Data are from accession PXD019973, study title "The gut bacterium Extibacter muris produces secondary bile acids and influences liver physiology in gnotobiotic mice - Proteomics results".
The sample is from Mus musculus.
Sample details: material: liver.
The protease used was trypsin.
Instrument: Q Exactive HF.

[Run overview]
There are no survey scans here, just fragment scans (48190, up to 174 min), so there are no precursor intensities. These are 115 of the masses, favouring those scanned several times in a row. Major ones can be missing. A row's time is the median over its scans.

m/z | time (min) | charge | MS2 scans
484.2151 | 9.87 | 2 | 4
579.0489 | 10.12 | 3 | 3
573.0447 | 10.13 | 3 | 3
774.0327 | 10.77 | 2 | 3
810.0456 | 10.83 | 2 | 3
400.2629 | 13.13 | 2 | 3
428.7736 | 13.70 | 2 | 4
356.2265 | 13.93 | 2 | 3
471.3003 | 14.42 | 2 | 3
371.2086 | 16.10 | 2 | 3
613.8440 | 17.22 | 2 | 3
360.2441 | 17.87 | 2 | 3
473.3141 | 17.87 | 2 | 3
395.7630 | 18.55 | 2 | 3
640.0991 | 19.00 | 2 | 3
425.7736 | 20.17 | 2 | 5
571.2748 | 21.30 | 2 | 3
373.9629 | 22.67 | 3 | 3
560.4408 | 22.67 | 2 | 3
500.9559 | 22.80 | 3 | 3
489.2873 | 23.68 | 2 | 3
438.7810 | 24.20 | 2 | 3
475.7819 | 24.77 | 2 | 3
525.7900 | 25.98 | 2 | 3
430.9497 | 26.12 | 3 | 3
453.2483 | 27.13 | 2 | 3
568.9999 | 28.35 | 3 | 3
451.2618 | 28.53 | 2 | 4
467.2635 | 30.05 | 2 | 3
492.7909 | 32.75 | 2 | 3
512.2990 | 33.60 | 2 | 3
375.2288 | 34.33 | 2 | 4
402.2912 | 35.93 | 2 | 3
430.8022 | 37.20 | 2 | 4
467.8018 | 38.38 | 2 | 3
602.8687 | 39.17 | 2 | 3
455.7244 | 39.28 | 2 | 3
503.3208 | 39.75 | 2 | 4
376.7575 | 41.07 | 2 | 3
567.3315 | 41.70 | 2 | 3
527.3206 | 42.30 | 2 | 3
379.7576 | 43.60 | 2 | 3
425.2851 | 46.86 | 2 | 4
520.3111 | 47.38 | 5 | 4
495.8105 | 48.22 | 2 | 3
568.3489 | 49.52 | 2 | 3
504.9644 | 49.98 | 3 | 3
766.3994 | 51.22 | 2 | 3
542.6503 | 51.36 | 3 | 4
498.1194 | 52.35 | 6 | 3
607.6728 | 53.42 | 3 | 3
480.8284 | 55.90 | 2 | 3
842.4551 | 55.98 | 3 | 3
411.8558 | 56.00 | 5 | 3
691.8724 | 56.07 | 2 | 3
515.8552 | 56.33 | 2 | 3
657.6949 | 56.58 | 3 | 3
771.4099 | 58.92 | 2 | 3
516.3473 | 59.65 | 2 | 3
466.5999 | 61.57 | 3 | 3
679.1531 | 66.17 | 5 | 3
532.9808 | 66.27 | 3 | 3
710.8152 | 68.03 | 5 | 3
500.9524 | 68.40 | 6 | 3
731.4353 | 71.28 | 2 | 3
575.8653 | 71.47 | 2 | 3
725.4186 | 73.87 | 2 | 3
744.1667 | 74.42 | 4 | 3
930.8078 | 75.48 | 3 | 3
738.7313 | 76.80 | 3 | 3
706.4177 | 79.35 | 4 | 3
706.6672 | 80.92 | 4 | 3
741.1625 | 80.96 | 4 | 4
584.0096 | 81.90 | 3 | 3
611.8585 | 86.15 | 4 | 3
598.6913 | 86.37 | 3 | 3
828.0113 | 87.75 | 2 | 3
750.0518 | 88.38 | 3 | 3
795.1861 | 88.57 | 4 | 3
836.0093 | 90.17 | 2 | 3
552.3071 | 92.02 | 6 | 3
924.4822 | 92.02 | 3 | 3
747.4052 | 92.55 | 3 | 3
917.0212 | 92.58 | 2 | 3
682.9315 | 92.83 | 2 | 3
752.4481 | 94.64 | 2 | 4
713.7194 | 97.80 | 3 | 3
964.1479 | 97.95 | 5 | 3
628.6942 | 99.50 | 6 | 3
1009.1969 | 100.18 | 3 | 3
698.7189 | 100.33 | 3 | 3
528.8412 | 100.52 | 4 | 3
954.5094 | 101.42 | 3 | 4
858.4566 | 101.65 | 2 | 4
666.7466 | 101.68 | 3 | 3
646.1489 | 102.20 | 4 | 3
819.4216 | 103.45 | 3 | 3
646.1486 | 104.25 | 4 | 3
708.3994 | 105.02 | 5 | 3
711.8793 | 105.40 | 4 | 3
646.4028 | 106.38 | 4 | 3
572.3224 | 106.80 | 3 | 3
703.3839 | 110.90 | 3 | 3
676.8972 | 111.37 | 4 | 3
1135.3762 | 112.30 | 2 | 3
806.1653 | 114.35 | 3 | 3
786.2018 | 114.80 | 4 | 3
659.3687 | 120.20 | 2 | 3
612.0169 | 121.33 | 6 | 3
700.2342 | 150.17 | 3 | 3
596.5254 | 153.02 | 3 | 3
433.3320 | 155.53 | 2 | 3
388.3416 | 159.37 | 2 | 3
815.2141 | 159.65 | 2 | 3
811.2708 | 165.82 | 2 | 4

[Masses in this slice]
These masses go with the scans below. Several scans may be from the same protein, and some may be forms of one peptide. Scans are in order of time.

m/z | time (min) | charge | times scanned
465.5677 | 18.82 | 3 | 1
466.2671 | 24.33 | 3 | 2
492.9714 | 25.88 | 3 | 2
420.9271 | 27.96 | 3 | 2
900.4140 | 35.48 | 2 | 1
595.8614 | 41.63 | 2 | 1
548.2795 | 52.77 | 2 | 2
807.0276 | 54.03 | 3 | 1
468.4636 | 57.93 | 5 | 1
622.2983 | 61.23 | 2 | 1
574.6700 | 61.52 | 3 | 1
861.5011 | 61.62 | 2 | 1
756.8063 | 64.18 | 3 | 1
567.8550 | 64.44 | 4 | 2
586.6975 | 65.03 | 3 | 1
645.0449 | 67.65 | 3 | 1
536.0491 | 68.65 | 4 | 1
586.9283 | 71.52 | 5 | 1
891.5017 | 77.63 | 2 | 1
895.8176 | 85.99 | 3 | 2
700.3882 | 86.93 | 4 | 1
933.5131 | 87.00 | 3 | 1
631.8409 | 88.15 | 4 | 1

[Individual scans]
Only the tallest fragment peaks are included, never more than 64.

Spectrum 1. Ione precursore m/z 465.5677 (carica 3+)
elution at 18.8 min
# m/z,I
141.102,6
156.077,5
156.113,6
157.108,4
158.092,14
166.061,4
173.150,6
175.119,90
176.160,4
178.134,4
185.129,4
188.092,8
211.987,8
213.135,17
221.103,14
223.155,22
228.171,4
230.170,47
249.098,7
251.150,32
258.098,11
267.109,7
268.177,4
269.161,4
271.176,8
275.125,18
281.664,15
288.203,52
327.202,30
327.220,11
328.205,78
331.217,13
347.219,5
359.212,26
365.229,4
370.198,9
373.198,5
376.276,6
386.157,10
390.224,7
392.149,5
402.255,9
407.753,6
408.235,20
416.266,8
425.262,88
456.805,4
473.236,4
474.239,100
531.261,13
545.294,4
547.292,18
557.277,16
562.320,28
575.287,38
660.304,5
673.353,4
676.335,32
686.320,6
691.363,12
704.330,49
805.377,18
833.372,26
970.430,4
Fragment assignments:
474.239,b2+
175.119,y1+
425.262,y3+
288.203,y2+
704.330,b4+
230.170,cleaved tag
575.287,b3+
251.150,internal HL
676.335,a4+
562.320,y4+
359.212,b1+
833.372,b5+
223.155,internal HL-CO
408.235,y3-NH3+
805.377,a5+
547.292,a3+
275.125,internal HH
213.135,y3++
557.277,b3-H2O+
281.664,y4++
158.092,y1-NH3+
331.217,a1+
691.363,y5+
271.176,y2-NH3+
249.098,internal EH-H2O
267.109,internal EH
686.320,b4-H2O+
545.294,y4-NH3+
970.430,b6+
673.353,y5-H2O+
157.108,y1-H2O+
Peptide: [TMT6plex]-EDTEEHHLR (prob. 99%)

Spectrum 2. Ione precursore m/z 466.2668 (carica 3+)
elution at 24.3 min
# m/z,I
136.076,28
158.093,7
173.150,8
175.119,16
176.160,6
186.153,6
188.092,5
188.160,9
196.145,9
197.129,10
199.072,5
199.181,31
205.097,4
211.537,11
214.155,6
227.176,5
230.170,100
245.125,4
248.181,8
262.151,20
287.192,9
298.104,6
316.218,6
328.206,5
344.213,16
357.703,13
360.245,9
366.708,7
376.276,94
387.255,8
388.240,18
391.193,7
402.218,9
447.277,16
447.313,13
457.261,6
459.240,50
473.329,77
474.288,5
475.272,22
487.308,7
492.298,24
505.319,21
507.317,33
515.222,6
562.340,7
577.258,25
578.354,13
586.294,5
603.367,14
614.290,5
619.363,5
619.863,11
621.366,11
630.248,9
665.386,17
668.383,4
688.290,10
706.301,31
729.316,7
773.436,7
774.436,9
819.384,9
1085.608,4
Fragment assignments:
230.170,cleaved tag
376.276,y1+
507.317,y2+
665.386,y4+
603.367,b4+
357.703,b5-H2O++
578.354,y3+
619.863,y7++
366.708,b5++
Peptide: GTSK[TMT6plex]ESAMK[TMT6plex] (prob. 99%)

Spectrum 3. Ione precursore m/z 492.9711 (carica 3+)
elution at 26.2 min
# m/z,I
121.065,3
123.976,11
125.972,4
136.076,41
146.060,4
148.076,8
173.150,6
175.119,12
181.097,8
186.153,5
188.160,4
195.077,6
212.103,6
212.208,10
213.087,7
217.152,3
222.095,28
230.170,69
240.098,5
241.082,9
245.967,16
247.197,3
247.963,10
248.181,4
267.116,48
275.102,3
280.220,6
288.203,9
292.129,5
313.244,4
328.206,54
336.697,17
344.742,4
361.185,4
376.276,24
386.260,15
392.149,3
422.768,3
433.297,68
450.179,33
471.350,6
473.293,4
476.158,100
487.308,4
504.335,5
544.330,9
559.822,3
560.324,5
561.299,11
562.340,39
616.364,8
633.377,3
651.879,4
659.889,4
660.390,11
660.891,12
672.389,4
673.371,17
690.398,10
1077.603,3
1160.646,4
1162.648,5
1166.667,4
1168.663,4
Fragment assignments:
230.170,cleaved tag
433.297,y2+
376.276,y1+
504.335,y3+
487.308,y3-NH3+
422.768,b3++
633.377,y4+
217.152,y2++
Peptide: [TMT6plex]-EK[TMT6plex]QEAGK[TMT6plex] (prob. 90%)

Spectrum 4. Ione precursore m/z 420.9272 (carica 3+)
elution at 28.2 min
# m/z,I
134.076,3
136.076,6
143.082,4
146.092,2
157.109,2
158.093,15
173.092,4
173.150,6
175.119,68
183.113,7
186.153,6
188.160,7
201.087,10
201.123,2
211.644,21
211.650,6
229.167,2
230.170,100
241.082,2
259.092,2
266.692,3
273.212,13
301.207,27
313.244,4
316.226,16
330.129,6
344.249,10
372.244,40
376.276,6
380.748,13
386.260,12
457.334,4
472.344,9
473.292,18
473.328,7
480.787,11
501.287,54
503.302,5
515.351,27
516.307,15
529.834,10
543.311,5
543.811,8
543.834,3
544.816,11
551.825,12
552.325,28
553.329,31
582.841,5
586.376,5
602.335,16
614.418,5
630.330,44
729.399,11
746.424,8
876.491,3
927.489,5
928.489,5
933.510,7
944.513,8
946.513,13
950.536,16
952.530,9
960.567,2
Fragment assignments:
230.170,cleaved tag
175.119,y1+
501.287,b3+
630.330,b4+
372.244,b2+
515.351,y2-NH3+
301.207,b1+
473.292,a3+
316.226,y3++
602.335,a4+
158.093,y1-NH3+
273.212,a1+
380.748,y4++
729.399,b5+
480.787,y6++
344.249,a2+
201.087,internal AE
330.129,internal AEE
586.376,internal EVK[TMT6plex]
614.418,y3-NH3+
457.334,internal VK[TMT6plex]
173.092,internal AE-CO
266.692,y2++
543.834,b6++
157.109,y1-H2O+
259.092,internal EE
960.567,y6+
241.082,internal EE-H2O
Peptide: [TMT6plex]-AAEEVK[TMT6plex]R (prob. 99%)

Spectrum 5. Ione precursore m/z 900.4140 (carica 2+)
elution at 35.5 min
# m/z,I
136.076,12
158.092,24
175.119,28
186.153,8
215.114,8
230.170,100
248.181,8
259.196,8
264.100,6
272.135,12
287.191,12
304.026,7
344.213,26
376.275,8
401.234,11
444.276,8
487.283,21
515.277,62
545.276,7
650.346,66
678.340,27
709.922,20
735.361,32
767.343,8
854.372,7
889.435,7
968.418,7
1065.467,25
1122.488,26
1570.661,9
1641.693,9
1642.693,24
Fragment assignments:
230.170,cleaved tag
650.346,a5+
515.277,b4+
735.361,b6+
175.119,y1+
678.340,b5+
344.213,b2+
1122.488,y14+
1065.467,y13+
158.092,y1-NH3+
487.283,a4+
136.076,imm Y
272.135,y3-NH3+
287.191,b1+
401.234,b3+
259.196,a1+
767.343,y9+
215.114,y2-NH3+
968.418,y12+
854.372,y10+
889.435,b8+
Peptide: [TMT6plex]-GGGNYGPGGSGGSGGYGGR (prob. 99%)

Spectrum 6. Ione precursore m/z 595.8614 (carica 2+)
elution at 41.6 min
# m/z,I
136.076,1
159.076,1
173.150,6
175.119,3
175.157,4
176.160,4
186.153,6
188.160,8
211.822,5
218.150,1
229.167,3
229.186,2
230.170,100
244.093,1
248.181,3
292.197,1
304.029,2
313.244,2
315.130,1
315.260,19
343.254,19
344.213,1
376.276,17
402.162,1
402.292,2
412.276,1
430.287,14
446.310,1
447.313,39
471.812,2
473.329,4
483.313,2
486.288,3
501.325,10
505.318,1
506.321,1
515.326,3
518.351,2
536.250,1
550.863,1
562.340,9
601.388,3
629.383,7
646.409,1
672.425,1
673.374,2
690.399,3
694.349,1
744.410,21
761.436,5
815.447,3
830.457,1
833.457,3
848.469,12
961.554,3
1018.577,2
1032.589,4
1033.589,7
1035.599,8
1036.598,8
Fragment assignments:
230.170,cleaved tag
447.313,y2+
744.410,b5+
343.254,b1+
315.260,a1+
376.276,y1+
430.287,b2+
848.469,y6+
501.325,b3+
562.340,y3+
629.383,b4+
761.436,y5+
473.329,a3+
815.447,b6+
690.399,y4+
601.388,a4+
402.292,a2+
673.374,y4-NH3+
483.313,b3-H2O+
402.162,internal SAQD
412.276,b2-H2O+
315.130,internal AQD
830.457,y6-H2O+
244.093,internal QD
159.076,internal SA
Peptide: [TMT6plex]-ISAQDAK[TMT6plex] (prob. 99%)

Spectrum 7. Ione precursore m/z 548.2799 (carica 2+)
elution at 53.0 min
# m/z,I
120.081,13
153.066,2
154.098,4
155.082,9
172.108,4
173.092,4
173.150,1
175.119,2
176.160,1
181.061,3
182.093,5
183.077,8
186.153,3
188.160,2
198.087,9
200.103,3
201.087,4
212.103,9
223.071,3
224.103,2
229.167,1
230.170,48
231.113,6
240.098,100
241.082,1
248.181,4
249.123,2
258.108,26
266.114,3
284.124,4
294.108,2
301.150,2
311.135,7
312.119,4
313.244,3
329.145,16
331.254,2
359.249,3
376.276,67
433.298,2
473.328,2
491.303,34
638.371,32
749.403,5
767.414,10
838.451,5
Fragment assignments:
240.098,b2-H2O+
376.276,y1+
230.170,cleaved tag
491.303,y2+
638.371,y3+
258.108,b2+
329.145,b3+
120.081,imm F
767.414,y4+
183.077,internal AE-H2O
311.135,b3-H2O+
749.403,y4-H2O+
838.451,y5+
201.087,internal AE
172.108,internal QA-CO
312.119,b3-NH3+
173.092,internal AE-CO
200.103,internal QA
359.249,y1-NH3+
301.150,a3+
241.082,b2-NH3+
Peptide: [Acetyl]-SQAEFDK[TMT6plex] (prob. 99%)

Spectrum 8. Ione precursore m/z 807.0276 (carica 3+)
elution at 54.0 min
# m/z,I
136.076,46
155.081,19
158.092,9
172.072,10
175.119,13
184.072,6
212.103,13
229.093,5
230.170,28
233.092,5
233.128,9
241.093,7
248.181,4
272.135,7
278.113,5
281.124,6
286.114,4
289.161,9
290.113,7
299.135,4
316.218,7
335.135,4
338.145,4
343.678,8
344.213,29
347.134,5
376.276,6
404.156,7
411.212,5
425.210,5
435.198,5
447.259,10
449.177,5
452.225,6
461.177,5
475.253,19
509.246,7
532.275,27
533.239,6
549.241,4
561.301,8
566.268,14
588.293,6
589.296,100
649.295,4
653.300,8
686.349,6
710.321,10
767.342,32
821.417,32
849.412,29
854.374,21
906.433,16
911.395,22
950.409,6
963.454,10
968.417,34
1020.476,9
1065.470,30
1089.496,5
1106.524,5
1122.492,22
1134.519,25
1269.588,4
Relative to scan 5, the neutral mass is about 619.25 Da heavier. The peaks in common include that scan's y1+, y9+, y10+, y12+, y13+ and y14+. Shifted by that mass: scan 5's b1+ to 906.433 (b7+ here), b2+ to 963.454 (b8+ here), b3+ to 1020.476 (b9+ here), b4+ to 1134.519 (b10+ here).
Fragment assignments:
589.296,b4+
136.076,imm Y
968.417,y12+
767.342,y9+
821.417,a6+
1065.470,y13+
344.213,b1+
849.412,b6+
230.170,cleaved tag
532.275,b3+
1134.519,b10+
911.395,y11+
1122.492,y14+
854.374,y10+
155.081,internal GP
475.253,b2+
906.433,b7+
566.268,y6+
175.119,y1+
212.103,internal GGP
710.321,y8+
963.454,b8+
447.259,a2+
172.072,internal GN
158.092,y1-NH3+
1020.476,b9+
289.161,y3+
561.301,a4+
653.300,y7+
272.135,y3-NH3+
509.246,y5+
316.218,a1+
686.349,b5+
950.409,y12-H2O+
533.239,y13++
452.225,y4+
278.113,internal NY
435.198,y4-NH3+
1106.524,a10+
229.093,internal GGN
286.114,internal GGGN
335.135,internal GNY
299.135,internal PGGS
549.241,y6-NH3+
Peptide: [TMT6plex]-NMGGPYGGGNYGPGGSGGSGGYGGR (prob. 99%)

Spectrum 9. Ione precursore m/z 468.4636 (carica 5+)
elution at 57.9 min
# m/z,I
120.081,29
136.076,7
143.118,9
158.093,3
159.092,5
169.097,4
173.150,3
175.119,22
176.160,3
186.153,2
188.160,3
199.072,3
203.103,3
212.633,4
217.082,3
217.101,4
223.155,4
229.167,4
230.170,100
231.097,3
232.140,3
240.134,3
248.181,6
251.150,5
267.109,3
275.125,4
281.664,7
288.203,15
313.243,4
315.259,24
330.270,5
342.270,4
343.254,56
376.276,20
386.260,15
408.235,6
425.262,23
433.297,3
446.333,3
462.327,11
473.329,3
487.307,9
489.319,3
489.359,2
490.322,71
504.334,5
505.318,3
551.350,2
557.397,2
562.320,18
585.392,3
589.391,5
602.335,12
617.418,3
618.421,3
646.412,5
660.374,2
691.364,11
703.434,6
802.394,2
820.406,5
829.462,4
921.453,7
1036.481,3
Fragment assignments:
230.170,cleaved tag
490.322,b2+
343.254,b1+
120.081,imm F
315.259,a1+
425.262,y3+
175.119,y1+
562.320,y4+
288.203,y2+
602.335,internal K[TMT6plex]ED
691.364,y5+
462.327,a2+
487.307,internal K[TMT6plex]E
281.664,y4++
921.453,y7+
703.434,b5+
408.235,y3-NH3+
251.150,internal HL
646.412,b4+
820.406,y6+
589.391,b3+
275.125,internal HH
223.155,internal HL-CO
1036.481,y8+
585.392,internal GGIK[TMT6plex]
158.093,y1-NH3+
618.421,a4+
217.082,internal DT
231.097,internal TE
203.103,internal TE-CO
199.072,internal DT-H2O
267.109,internal EH
802.394,y6-H2O+
Peptide: [TMT6plex]-IFVGGIK[TMT6plex]EDTEEHHLR (prob. 50%); [TMT6plex]-LFVGGIK[TMT6plex]EDTEEHHLR (prob. 50%)
The I/L forms fit the peaks equally well.

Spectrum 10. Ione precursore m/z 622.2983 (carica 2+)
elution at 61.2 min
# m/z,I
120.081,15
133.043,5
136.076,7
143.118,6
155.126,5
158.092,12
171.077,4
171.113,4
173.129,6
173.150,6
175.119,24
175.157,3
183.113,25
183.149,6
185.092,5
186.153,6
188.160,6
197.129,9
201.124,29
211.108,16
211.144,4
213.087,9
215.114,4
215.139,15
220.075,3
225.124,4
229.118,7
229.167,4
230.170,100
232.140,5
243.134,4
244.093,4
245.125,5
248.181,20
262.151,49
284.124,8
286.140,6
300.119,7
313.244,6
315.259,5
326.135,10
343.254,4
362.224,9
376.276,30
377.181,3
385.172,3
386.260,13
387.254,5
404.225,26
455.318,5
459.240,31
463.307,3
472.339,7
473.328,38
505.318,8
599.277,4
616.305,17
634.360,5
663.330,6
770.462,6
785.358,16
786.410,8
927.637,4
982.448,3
Fragment assignments:
230.170,cleaved tag
262.151,y2+
459.240,b3+
175.119,y1+
785.358,y7+
120.081,imm F
158.092,y1-NH3+
663.330,b5+
245.125,y2-NH3+
982.448,b8+
377.181,y3+
Peptide: [TMT6plex]-GGN[Deamidated]FGFGDSR (prob. 95%)

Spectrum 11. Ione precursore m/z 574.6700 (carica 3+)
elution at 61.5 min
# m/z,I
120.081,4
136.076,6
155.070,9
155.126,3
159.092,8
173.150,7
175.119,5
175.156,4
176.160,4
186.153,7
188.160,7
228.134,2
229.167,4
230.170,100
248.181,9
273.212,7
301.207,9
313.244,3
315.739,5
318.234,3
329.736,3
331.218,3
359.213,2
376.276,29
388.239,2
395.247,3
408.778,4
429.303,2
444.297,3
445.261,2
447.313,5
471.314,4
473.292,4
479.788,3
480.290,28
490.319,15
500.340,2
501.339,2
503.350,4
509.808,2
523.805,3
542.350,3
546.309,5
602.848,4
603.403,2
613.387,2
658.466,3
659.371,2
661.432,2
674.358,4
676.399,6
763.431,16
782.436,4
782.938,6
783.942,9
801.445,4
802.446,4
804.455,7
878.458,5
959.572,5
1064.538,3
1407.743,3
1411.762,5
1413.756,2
Fragment assignments:
230.170,cleaved tag
376.276,y1+
480.290,b4++
763.431,y4+
490.319,y2+
301.207,b1+
159.092,imm W
273.212,a1+
676.399,y3+
878.458,y5+
959.572,b4+
473.292,y2-NH3+
1064.538,y6+
658.466,b2+
329.736,b2++
523.805,b5++
659.371,y3-NH3+
Peptide: [TMT6plex]-AK[TMT6plex]WDSWNK[TMT6plex] (prob. 99%)

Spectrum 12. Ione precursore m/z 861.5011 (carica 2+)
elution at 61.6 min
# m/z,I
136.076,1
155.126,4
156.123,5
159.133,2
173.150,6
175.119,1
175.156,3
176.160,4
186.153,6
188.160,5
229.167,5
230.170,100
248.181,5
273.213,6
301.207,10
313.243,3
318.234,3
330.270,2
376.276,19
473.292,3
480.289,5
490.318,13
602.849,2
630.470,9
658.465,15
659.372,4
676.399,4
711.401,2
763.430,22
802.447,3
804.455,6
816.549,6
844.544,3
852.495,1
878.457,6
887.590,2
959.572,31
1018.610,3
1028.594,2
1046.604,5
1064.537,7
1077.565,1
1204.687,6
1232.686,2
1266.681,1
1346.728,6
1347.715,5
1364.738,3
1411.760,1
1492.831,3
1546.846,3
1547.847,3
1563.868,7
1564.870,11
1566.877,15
The same neutral mass as scan 11, at another charge and at about the same time. Recurring here: that scan's b4+, b4++, y1+, y2+, y3+, y4+, y5+ and y6+.
Fragment assignments:
230.170,cleaved tag
959.572,b4+
763.430,y4+
376.276,y1+
658.465,b2+
490.318,y2+
301.207,b1+
630.470,a2+
1064.537,y6+
1346.728,b7+
816.549,a3+
878.457,y5+
273.213,a1+
1204.687,a6+
480.289,b4++
1046.604,b5+
659.372,y3-NH3+
676.399,y3+
473.292,y2-NH3+
844.544,b3+
1018.610,a5+
1028.594,b5-H2O+
711.401,y7++
1232.686,b6+
852.495,p-H2O++
Peptide: [TMT6plex]-AK[TMT6plex]WDSWNK[TMT6plex] (prob. 99%)

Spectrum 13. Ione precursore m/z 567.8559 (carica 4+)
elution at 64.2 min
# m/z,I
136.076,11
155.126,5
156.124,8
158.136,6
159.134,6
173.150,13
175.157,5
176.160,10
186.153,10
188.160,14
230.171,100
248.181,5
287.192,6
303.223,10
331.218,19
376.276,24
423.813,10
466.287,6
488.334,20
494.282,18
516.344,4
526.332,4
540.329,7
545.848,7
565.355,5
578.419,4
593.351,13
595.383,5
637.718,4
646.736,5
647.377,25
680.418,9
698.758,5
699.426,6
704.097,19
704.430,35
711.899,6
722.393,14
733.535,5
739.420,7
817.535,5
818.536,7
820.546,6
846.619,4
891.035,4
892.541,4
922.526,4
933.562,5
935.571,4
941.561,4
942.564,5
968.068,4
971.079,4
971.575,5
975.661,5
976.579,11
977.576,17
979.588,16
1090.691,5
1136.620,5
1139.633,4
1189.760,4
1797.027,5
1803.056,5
Fragment assignments:
230.171,cleaved tag
647.377,b7++
376.276,y1+
488.334,y4++
331.218,b1+
494.282,b2+
722.393,b4+
593.351,b3+
136.076,imm Y
423.813,y3++
303.223,a1+
540.329,b5++
545.848,y5++
466.287,a2+
711.899,b8++
1090.691,y5+
595.383,y6++
975.661,y4+
733.535,y2+
565.355,a3+
646.736,y10+++
846.619,y3+
516.344,y7+++
1189.760,y6+
Peptide: [TMT6plex]-TYVEK[TMT6plex]VDELK[TMT6plex]K[TMT6plex] (prob. 99%)

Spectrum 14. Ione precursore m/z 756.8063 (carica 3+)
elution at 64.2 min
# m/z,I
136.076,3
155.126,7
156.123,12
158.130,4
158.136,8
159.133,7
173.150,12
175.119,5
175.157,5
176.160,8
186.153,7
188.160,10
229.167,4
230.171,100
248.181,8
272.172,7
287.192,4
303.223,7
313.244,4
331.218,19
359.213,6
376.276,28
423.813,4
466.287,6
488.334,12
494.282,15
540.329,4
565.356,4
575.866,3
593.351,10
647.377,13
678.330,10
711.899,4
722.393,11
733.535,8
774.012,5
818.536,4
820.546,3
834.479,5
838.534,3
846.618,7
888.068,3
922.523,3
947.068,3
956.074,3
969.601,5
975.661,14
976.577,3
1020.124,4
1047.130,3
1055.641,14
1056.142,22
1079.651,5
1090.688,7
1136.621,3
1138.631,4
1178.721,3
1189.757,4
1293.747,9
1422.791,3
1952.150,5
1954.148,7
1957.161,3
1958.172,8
The same neutral mass as scan 13, in a different charge state and at about the same time. Recurring here: that scan's y1+, y2+, y3+, y3++, y4+, y4++, y5+ and y6+.
Fragment assignments:
230.171,cleaved tag
376.276,y1+
331.218,b1+
494.282,b2+
975.661,y4+
647.377,b7++
488.334,y4++
722.393,b4+
593.351,b3+
1293.747,b7+
733.535,y2+
303.223,a1+
846.618,y3+
1090.688,y5+
466.287,a2+
774.012,y7++
1079.651,b5+
969.601,y10++
565.356,a3+
540.329,b5++
711.899,b8++
423.813,y3++
1189.757,y6+
1422.791,b8+
136.076,imm Y
838.534,y8++
1178.721,b6+
947.068,b10++
888.068,y9++
Peptide: [TMT6plex]-TYVEK[TMT6plex]VDELK[TMT6plex]K[TMT6plex] (prob. 99%)

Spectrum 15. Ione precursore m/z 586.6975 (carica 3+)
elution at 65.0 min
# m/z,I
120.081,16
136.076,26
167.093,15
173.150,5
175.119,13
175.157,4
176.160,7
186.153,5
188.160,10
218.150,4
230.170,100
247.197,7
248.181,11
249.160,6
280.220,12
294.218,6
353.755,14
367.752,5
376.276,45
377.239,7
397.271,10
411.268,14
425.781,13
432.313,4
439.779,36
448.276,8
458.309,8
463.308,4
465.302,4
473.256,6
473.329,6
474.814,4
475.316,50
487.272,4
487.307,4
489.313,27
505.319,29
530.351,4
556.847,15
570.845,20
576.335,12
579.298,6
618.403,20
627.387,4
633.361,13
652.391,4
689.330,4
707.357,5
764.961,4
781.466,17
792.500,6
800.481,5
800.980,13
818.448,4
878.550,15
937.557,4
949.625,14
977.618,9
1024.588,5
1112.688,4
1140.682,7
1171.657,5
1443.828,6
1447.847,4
Fragment assignments:
230.170,cleaved tag
376.276,y1+
439.779,b4++
505.319,y2+
489.313,b5++
136.076,imm Y
570.845,b6++
618.403,y3+
781.466,y4+
120.081,imm F
878.550,b4+
411.268,b3++
949.625,a5+
977.618,b5+
1140.682,b6+
294.218,b1++
367.752,b2++
1024.588,y7+
1171.657,y8+
937.557,y6+
1112.688,a6+
627.387,b7++
487.307,y2-H2O+
Peptide: [TMT6plex]-K[TMT6plex]FSGVYLEK[TMT6plex] (prob. 99%)

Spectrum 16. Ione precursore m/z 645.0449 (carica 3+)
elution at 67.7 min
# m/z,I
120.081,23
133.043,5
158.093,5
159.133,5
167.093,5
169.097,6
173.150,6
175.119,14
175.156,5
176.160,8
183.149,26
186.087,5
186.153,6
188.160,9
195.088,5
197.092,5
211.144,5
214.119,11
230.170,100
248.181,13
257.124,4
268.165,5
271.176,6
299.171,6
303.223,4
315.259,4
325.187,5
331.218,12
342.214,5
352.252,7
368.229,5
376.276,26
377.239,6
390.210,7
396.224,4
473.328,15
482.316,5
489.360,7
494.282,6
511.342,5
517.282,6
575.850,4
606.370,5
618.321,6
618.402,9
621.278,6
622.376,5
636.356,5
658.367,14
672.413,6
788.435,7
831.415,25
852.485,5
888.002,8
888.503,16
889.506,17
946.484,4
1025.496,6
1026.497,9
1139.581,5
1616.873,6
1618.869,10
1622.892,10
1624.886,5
Fragment assignments:
230.170,cleaved tag
376.276,y1+
658.367,b7++
331.218,b1+
618.402,y3+
489.360,y2+
494.282,b2+
606.370,y6++
303.223,a1+
Peptide: [TMT6plex]-TYVEK[TMT6plex]VDELK[TMT6plex], carrying a sodium ion in place of a proton (+21.982 Da) at an undetermined site (prob. 40%)

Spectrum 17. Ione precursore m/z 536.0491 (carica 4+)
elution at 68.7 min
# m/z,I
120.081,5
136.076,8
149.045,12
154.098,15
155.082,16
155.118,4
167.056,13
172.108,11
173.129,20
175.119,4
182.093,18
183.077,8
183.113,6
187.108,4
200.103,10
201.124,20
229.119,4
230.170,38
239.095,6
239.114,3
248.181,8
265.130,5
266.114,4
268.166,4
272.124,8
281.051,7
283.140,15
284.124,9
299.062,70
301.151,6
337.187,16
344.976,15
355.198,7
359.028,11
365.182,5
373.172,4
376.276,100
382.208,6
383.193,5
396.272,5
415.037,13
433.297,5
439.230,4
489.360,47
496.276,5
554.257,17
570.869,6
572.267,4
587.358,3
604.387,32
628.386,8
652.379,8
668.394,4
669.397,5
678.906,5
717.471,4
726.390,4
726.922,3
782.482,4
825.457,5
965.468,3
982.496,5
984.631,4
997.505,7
Fragment assignments:
376.276,y1+
489.360,y2+
230.170,cleaved tag
604.387,y3+
173.129,internal TV-CO
201.124,internal TV
182.093,b2-H2O+
554.257,b6-H2O+
155.082,internal PG
283.140,b3-H2O+
172.108,a2+
200.103,b2+
284.124,b3-NH3+
183.077,b2-NH3+
628.386,y9++
272.124,internal VGD
301.151,b3+
382.208,b4-H2O+
183.113,internal TV-H2O
570.869,y8++
383.193,b4-NH3+
496.276,internal PGLLD
678.906,y10++
229.119,internal LD
439.230,b5-H2O+
717.471,y4+
572.267,b6+
268.166,internal PGL
984.631,y7+
373.172,internal TVGD
726.922,y11-H2O++
587.358,y3-NH3+
Peptide: QATVGDVNTDRPGLLDLK[TMT6plex] (prob. 99%)

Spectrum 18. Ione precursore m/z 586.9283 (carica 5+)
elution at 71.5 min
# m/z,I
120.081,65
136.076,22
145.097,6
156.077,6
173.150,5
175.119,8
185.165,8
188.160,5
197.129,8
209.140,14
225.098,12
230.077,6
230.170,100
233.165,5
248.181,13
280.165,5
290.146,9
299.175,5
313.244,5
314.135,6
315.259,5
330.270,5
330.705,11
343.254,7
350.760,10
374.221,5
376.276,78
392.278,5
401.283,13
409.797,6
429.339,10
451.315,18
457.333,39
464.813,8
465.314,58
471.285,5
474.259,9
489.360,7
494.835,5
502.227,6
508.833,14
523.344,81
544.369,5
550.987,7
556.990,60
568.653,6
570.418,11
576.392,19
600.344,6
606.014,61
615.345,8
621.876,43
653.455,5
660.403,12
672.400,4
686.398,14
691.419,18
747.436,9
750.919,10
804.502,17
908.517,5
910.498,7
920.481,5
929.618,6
Fragment assignments:
230.170,cleaved tag
523.344,y2+
376.276,y1+
120.081,imm F
465.314,b4++
621.876,b7++
136.076,imm Y
686.398,b8++
401.283,b3++
225.098,internal SH
660.403,y3+
330.705,y3++
350.760,b2++
750.919,b9++
747.436,y4+
343.254,b1+
910.498,y5+
314.135,internal PTD
929.618,b4+
315.259,a1+
392.278,b3-H2O++
374.221,y4++
Peptide: [TMT6plex]-LK[TMT6plex]TQPTDEEM[Oxidation]LFIYSHFK[TMT6plex] (prob. 90%)

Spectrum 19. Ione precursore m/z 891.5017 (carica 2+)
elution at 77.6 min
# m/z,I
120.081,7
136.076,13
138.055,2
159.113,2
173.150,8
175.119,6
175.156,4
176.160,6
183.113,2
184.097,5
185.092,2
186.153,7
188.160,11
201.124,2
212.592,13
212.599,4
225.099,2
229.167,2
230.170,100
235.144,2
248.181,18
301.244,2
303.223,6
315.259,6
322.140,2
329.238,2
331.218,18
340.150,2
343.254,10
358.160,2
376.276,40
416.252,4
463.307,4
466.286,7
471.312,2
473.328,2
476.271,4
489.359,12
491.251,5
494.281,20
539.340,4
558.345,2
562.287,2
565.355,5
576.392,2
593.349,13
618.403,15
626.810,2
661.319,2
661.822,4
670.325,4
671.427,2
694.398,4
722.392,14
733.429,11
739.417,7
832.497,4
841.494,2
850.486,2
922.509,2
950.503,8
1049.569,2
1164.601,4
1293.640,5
Relative to scan 13, the neutral mass is about 486.41 Da lighter. Shared peaks include scan 13's b1+, b2+, b3+, b4+ and y1+.
Fragment assignments:
230.170,cleaved tag
376.276,y1+
494.281,b2+
331.218,b1+
618.403,y3+
722.392,b4+
593.349,b3+
136.076,imm Y
489.359,y2+
733.429,y4+
950.503,b5+
466.286,a2+
303.223,a1+
565.355,a3+
1293.640,b8+
476.271,b2-H2O+
1164.601,b7+
694.398,a4+
832.497,y5+
1049.569,b6+
922.509,a5+
340.150,internal EK[Succinyl]-H2O
358.160,internal EK[Succinyl]
Peptide: [TMT6plex]-TYVEK[Succinyl]VDELK[TMT6plex] (prob. 90%)

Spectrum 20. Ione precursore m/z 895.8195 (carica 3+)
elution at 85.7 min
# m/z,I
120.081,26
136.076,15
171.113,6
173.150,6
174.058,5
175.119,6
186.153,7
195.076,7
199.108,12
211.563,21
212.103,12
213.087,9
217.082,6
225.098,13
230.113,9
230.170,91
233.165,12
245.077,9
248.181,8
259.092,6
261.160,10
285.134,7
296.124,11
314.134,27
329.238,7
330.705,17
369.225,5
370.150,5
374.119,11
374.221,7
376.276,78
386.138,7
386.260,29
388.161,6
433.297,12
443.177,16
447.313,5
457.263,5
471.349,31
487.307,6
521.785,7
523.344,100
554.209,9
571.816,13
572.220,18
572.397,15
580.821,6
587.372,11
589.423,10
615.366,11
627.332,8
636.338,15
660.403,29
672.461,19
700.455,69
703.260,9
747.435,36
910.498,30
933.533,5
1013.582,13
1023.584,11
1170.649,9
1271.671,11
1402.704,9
Relative to scan 18, this peptide measures about 245.17 Da lighter. Recurring here: that scan's y1+, y2+, y3+, y3++, y4+, y4++ and y5+.
Fragment assignments:
523.344,y2+
230.170,cleaved tag
376.276,y1+
700.455,b4+
747.435,y4+
471.349,b2+
910.498,y5+
660.403,y3+
314.134,internal PTD
120.081,imm F
672.461,a4+
572.220,internal PTDEE
330.705,y3++
443.177,internal PTDE
636.338,b9++
136.076,imm Y
572.397,b3+
1013.582,b7+
225.098,internal SH
571.816,b8++
212.103,internal TQ-H2O
199.108,internal PT
233.165,internal LF-CO
1023.584,y6+
1271.671,b9+
587.372,internal K[TMT6plex]TQ
374.119,internal DEE
296.124,internal PTD-H2O
261.160,internal LF
703.260,internal PTDEEM
230.113,internal TQ
245.077,internal DE
1402.704,b10+
1170.649,y7+
627.332,b9-H2O++
285.134,internal HF
374.221,y4++
388.161,internal YSH
171.113,internal PT-CO
217.082,internal TD
259.092,internal EE
370.150,internal YSH-H2O
Peptide: LK[TMT6plex]TQPTDEEMLFIYSHFK[TMT6plex] (prob. 99%)

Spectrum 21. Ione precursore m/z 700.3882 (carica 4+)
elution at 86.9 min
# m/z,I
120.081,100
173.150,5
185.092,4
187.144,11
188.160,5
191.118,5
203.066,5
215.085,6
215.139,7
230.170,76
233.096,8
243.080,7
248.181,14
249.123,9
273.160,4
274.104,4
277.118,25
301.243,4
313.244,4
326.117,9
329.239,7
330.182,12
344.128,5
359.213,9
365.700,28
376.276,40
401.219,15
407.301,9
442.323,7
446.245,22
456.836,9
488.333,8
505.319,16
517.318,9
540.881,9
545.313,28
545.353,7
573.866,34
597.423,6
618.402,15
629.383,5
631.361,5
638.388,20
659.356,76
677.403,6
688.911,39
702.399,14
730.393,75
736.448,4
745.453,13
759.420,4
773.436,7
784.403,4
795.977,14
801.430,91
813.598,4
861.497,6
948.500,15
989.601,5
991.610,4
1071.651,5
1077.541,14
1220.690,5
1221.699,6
Fragment assignments:
120.081,imm F
801.430,b6+
659.356,b4+
230.170,cleaved tag
730.393,b5+
376.276,y1+
688.911,y8++
573.866,y6++
545.313,b3+
277.118,internal FE
446.245,b2+
638.388,y7++
505.319,y2+
948.500,b7+
618.402,y3+
1077.541,b8+
702.399,a5+
795.977,y10++
745.453,y9++
187.144,internal TL-CO
517.318,a3+
359.213,b1+
249.123,internal FE-CO
488.333,y4++
233.096,internal MT
545.353,y5++
215.139,internal TL
773.436,a6+
861.497,y11++
215.085,internal MT-H2O
629.383,y7-H2O++
631.361,a4+
784.403,b6-NH3+
736.448,y9-H2O++
Peptide: [TMT6plex]-ESVNAAFEMTLTEGNK[TMT6plex]LEK[TMT6plex] (prob. 99%)

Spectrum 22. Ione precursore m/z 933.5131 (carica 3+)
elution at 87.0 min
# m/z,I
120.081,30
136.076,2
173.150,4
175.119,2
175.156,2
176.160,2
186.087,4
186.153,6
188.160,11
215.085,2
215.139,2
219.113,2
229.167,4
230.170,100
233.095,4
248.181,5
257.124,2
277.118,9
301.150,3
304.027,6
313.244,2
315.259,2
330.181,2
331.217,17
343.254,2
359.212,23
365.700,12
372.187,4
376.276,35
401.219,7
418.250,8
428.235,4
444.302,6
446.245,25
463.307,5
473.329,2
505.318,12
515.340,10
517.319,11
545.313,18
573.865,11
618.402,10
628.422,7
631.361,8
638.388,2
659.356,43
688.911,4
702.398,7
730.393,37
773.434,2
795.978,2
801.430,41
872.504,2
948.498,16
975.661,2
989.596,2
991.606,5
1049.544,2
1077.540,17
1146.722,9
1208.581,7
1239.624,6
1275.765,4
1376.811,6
The same neutral mass as scan 21, at another charge and at about the same time. The peaks in common include that scan's b8+, y1+, y2+, y3+, y6++, y7++, y8++ and y10++.
Fragment assignments:
230.170,cleaved tag
659.356,b4+
801.430,b6+
730.393,b5+
376.276,y1+
120.081,imm F
446.245,b2+
359.212,b1+
545.313,b3+
331.217,a1+
1077.540,b8+
948.498,b7+
505.318,y2+
573.865,y6++
517.319,a3+
618.402,y3+
1146.722,y6+
277.118,internal FE
418.250,a2+
631.361,a4+
1208.581,b9+
702.398,a5+
1376.811,y8+
186.087,internal NA
1275.765,y7+
233.095,internal MT
372.187,internal SVNA
688.911,y8++
428.235,b2-H2O+
301.150,internal SVN
975.661,y4+
257.124,internal NAA
1049.544,a8+
215.139,internal TL
773.434,a6+
638.388,y7++
795.978,y10++
215.085,internal MT-H2O
219.113,internal AF
Peptide: [TMT6plex]-ESVNAAFEMTLTEGNK[TMT6plex]LEK[TMT6plex] (prob. 99%)

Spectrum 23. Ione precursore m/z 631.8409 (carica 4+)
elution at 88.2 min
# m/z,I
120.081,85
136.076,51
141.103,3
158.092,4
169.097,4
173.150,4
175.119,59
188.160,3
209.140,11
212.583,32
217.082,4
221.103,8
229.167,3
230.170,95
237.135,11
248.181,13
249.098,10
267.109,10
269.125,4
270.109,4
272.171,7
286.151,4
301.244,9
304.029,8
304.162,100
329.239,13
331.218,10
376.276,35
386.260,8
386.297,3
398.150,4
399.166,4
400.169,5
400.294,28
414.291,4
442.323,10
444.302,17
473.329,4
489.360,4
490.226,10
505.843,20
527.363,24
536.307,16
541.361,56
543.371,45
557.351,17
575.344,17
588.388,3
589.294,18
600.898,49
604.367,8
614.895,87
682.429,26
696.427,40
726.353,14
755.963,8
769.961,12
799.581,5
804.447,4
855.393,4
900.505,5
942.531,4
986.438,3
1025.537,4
Fragment assignments:
304.162,y2+
230.170,cleaved tag
614.895,b8++
120.081,imm F
175.119,y1+
541.361,b7++
136.076,imm Y
696.427,b9++
400.294,b3++
505.843,b6++
589.294,y5+
726.353,y6+
329.239,b1+
769.961,b10++
237.135,internal HV
209.140,internal HV-CO
267.109,internal EH
490.226,y4+
442.323,b2+
249.098,internal EH-H2O
301.244,a1+
799.581,b3+
398.150,internal MEH
855.393,y7+
158.092,y1-NH3+
286.151,y2-H2O+
986.438,y8+
Peptide: [TMT6plex]-VLK[TMT6plex]PGGAFYFMEHVADER (prob. 99%)

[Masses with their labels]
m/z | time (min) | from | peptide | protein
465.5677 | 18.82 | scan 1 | [TMT6plex]-EDTEEHHLR | Hnrnpa2b1 (or a close relative)
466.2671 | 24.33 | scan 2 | GTSK[TMT6plex]ESAMK[TMT6plex] | Dbi
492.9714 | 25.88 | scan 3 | [TMT6plex]-EK[TMT6plex]QEAGK[TMT6plex] | Plch1
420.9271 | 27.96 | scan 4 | [TMT6plex]-AAEEVK[TMT6plex]R | Dbi
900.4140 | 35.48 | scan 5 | [TMT6plex]-GGGNYGPGGSGGSGGYGGR | Hnrnpa2b1
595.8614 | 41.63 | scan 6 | [TMT6plex]-ISAQDAK[TMT6plex] | Echs1
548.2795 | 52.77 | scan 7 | [Acetyl]-SQAEFDK[TMT6plex] | Dbi
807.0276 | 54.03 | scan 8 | [TMT6plex]-NMGGPYGGGNYGPGGSGGSGGYGGR | Hnrnpa2b1
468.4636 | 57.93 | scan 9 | [TMT6plex]-IFVGGIK[TMT6plex]EDTEEHHLR (I or L uncertain) | Hnrnpa2b1 (or a close relative)
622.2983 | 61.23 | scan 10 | [TMT6plex]-GGN[Deamidated]FGFGDSR | Hnrnpa2b1
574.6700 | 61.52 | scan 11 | [TMT6plex]-AK[TMT6plex]WDSWNK[TMT6plex] | Dbi
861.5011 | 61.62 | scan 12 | [TMT6plex]-AK[TMT6plex]WDSWNK[TMT6plex] | Dbi
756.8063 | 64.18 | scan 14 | [TMT6plex]-TYVEK[TMT6plex]VDELK[TMT6plex]K[TMT6plex] | Dbi
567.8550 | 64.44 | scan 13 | [TMT6plex]-TYVEK[TMT6plex]VDELK[TMT6plex]K[TMT6plex] | Dbi
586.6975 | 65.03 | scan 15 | [TMT6plex]-K[TMT6plex]FSGVYLEK[TMT6plex] | Inmt
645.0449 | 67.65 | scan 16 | [TMT6plex]-TYVEK[TMT6plex]VDELK[TMT6plex] with a sodium ion in place of a proton (+21.982 Da); the site is not settled (only a guess) | Dbi, if the peptide is right
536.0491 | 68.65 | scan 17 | QATVGDVNTDRPGLLDLK[TMT6plex] | Dbi
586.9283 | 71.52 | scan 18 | [TMT6plex]-LK[TMT6plex]TQPTDEEM[Oxidation]LFIYSHFK[TMT6plex] | Dbi
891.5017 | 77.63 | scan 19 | [TMT6plex]-TYVEK[Succinyl]VDELK[TMT6plex] | Dbi
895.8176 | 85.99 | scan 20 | LK[TMT6plex]TQPTDEEMLFIYSHFK[TMT6plex] | Dbi
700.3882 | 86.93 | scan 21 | [TMT6plex]-ESVNAAFEMTLTEGNK[TMT6plex]LEK[TMT6plex] | Echs1
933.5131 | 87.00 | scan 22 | [TMT6plex]-ESVNAAFEMTLTEGNK[TMT6plex]LEK[TMT6plex] | Echs1
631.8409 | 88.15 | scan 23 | [TMT6plex]-VLK[TMT6plex]PGGAFYFMEHVADER | Tmt1a

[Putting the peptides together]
- Scans 1, 5, 8, 9 and 10: 5 peptides of Heterogeneous nuclear ribonucleoproteins A2/B1 (Hnrnpa2b1, O88569). These scans cover residues 114-129, 204-213 and 326-350 of its 353 residues. 2 of the peptides could also come from a close relative.
- Scans 2, 4, 7, 11, 12, 13, 14, 17, 18, 19 and 20: 8 peptides of Acyl-CoA-binding protein (Dbi, P31786). These scans cover residues 2-51, 54-61 and 64-83 of its 87 residues. Scan 16 may belong here too.
- Scans 6, 21 and 22: 2 peptides of Enoyl-CoA hydratase, mitochondrial (Echs1, Q8BH95). These scans cover residues 198-204 and 242-260 of its 290 residues.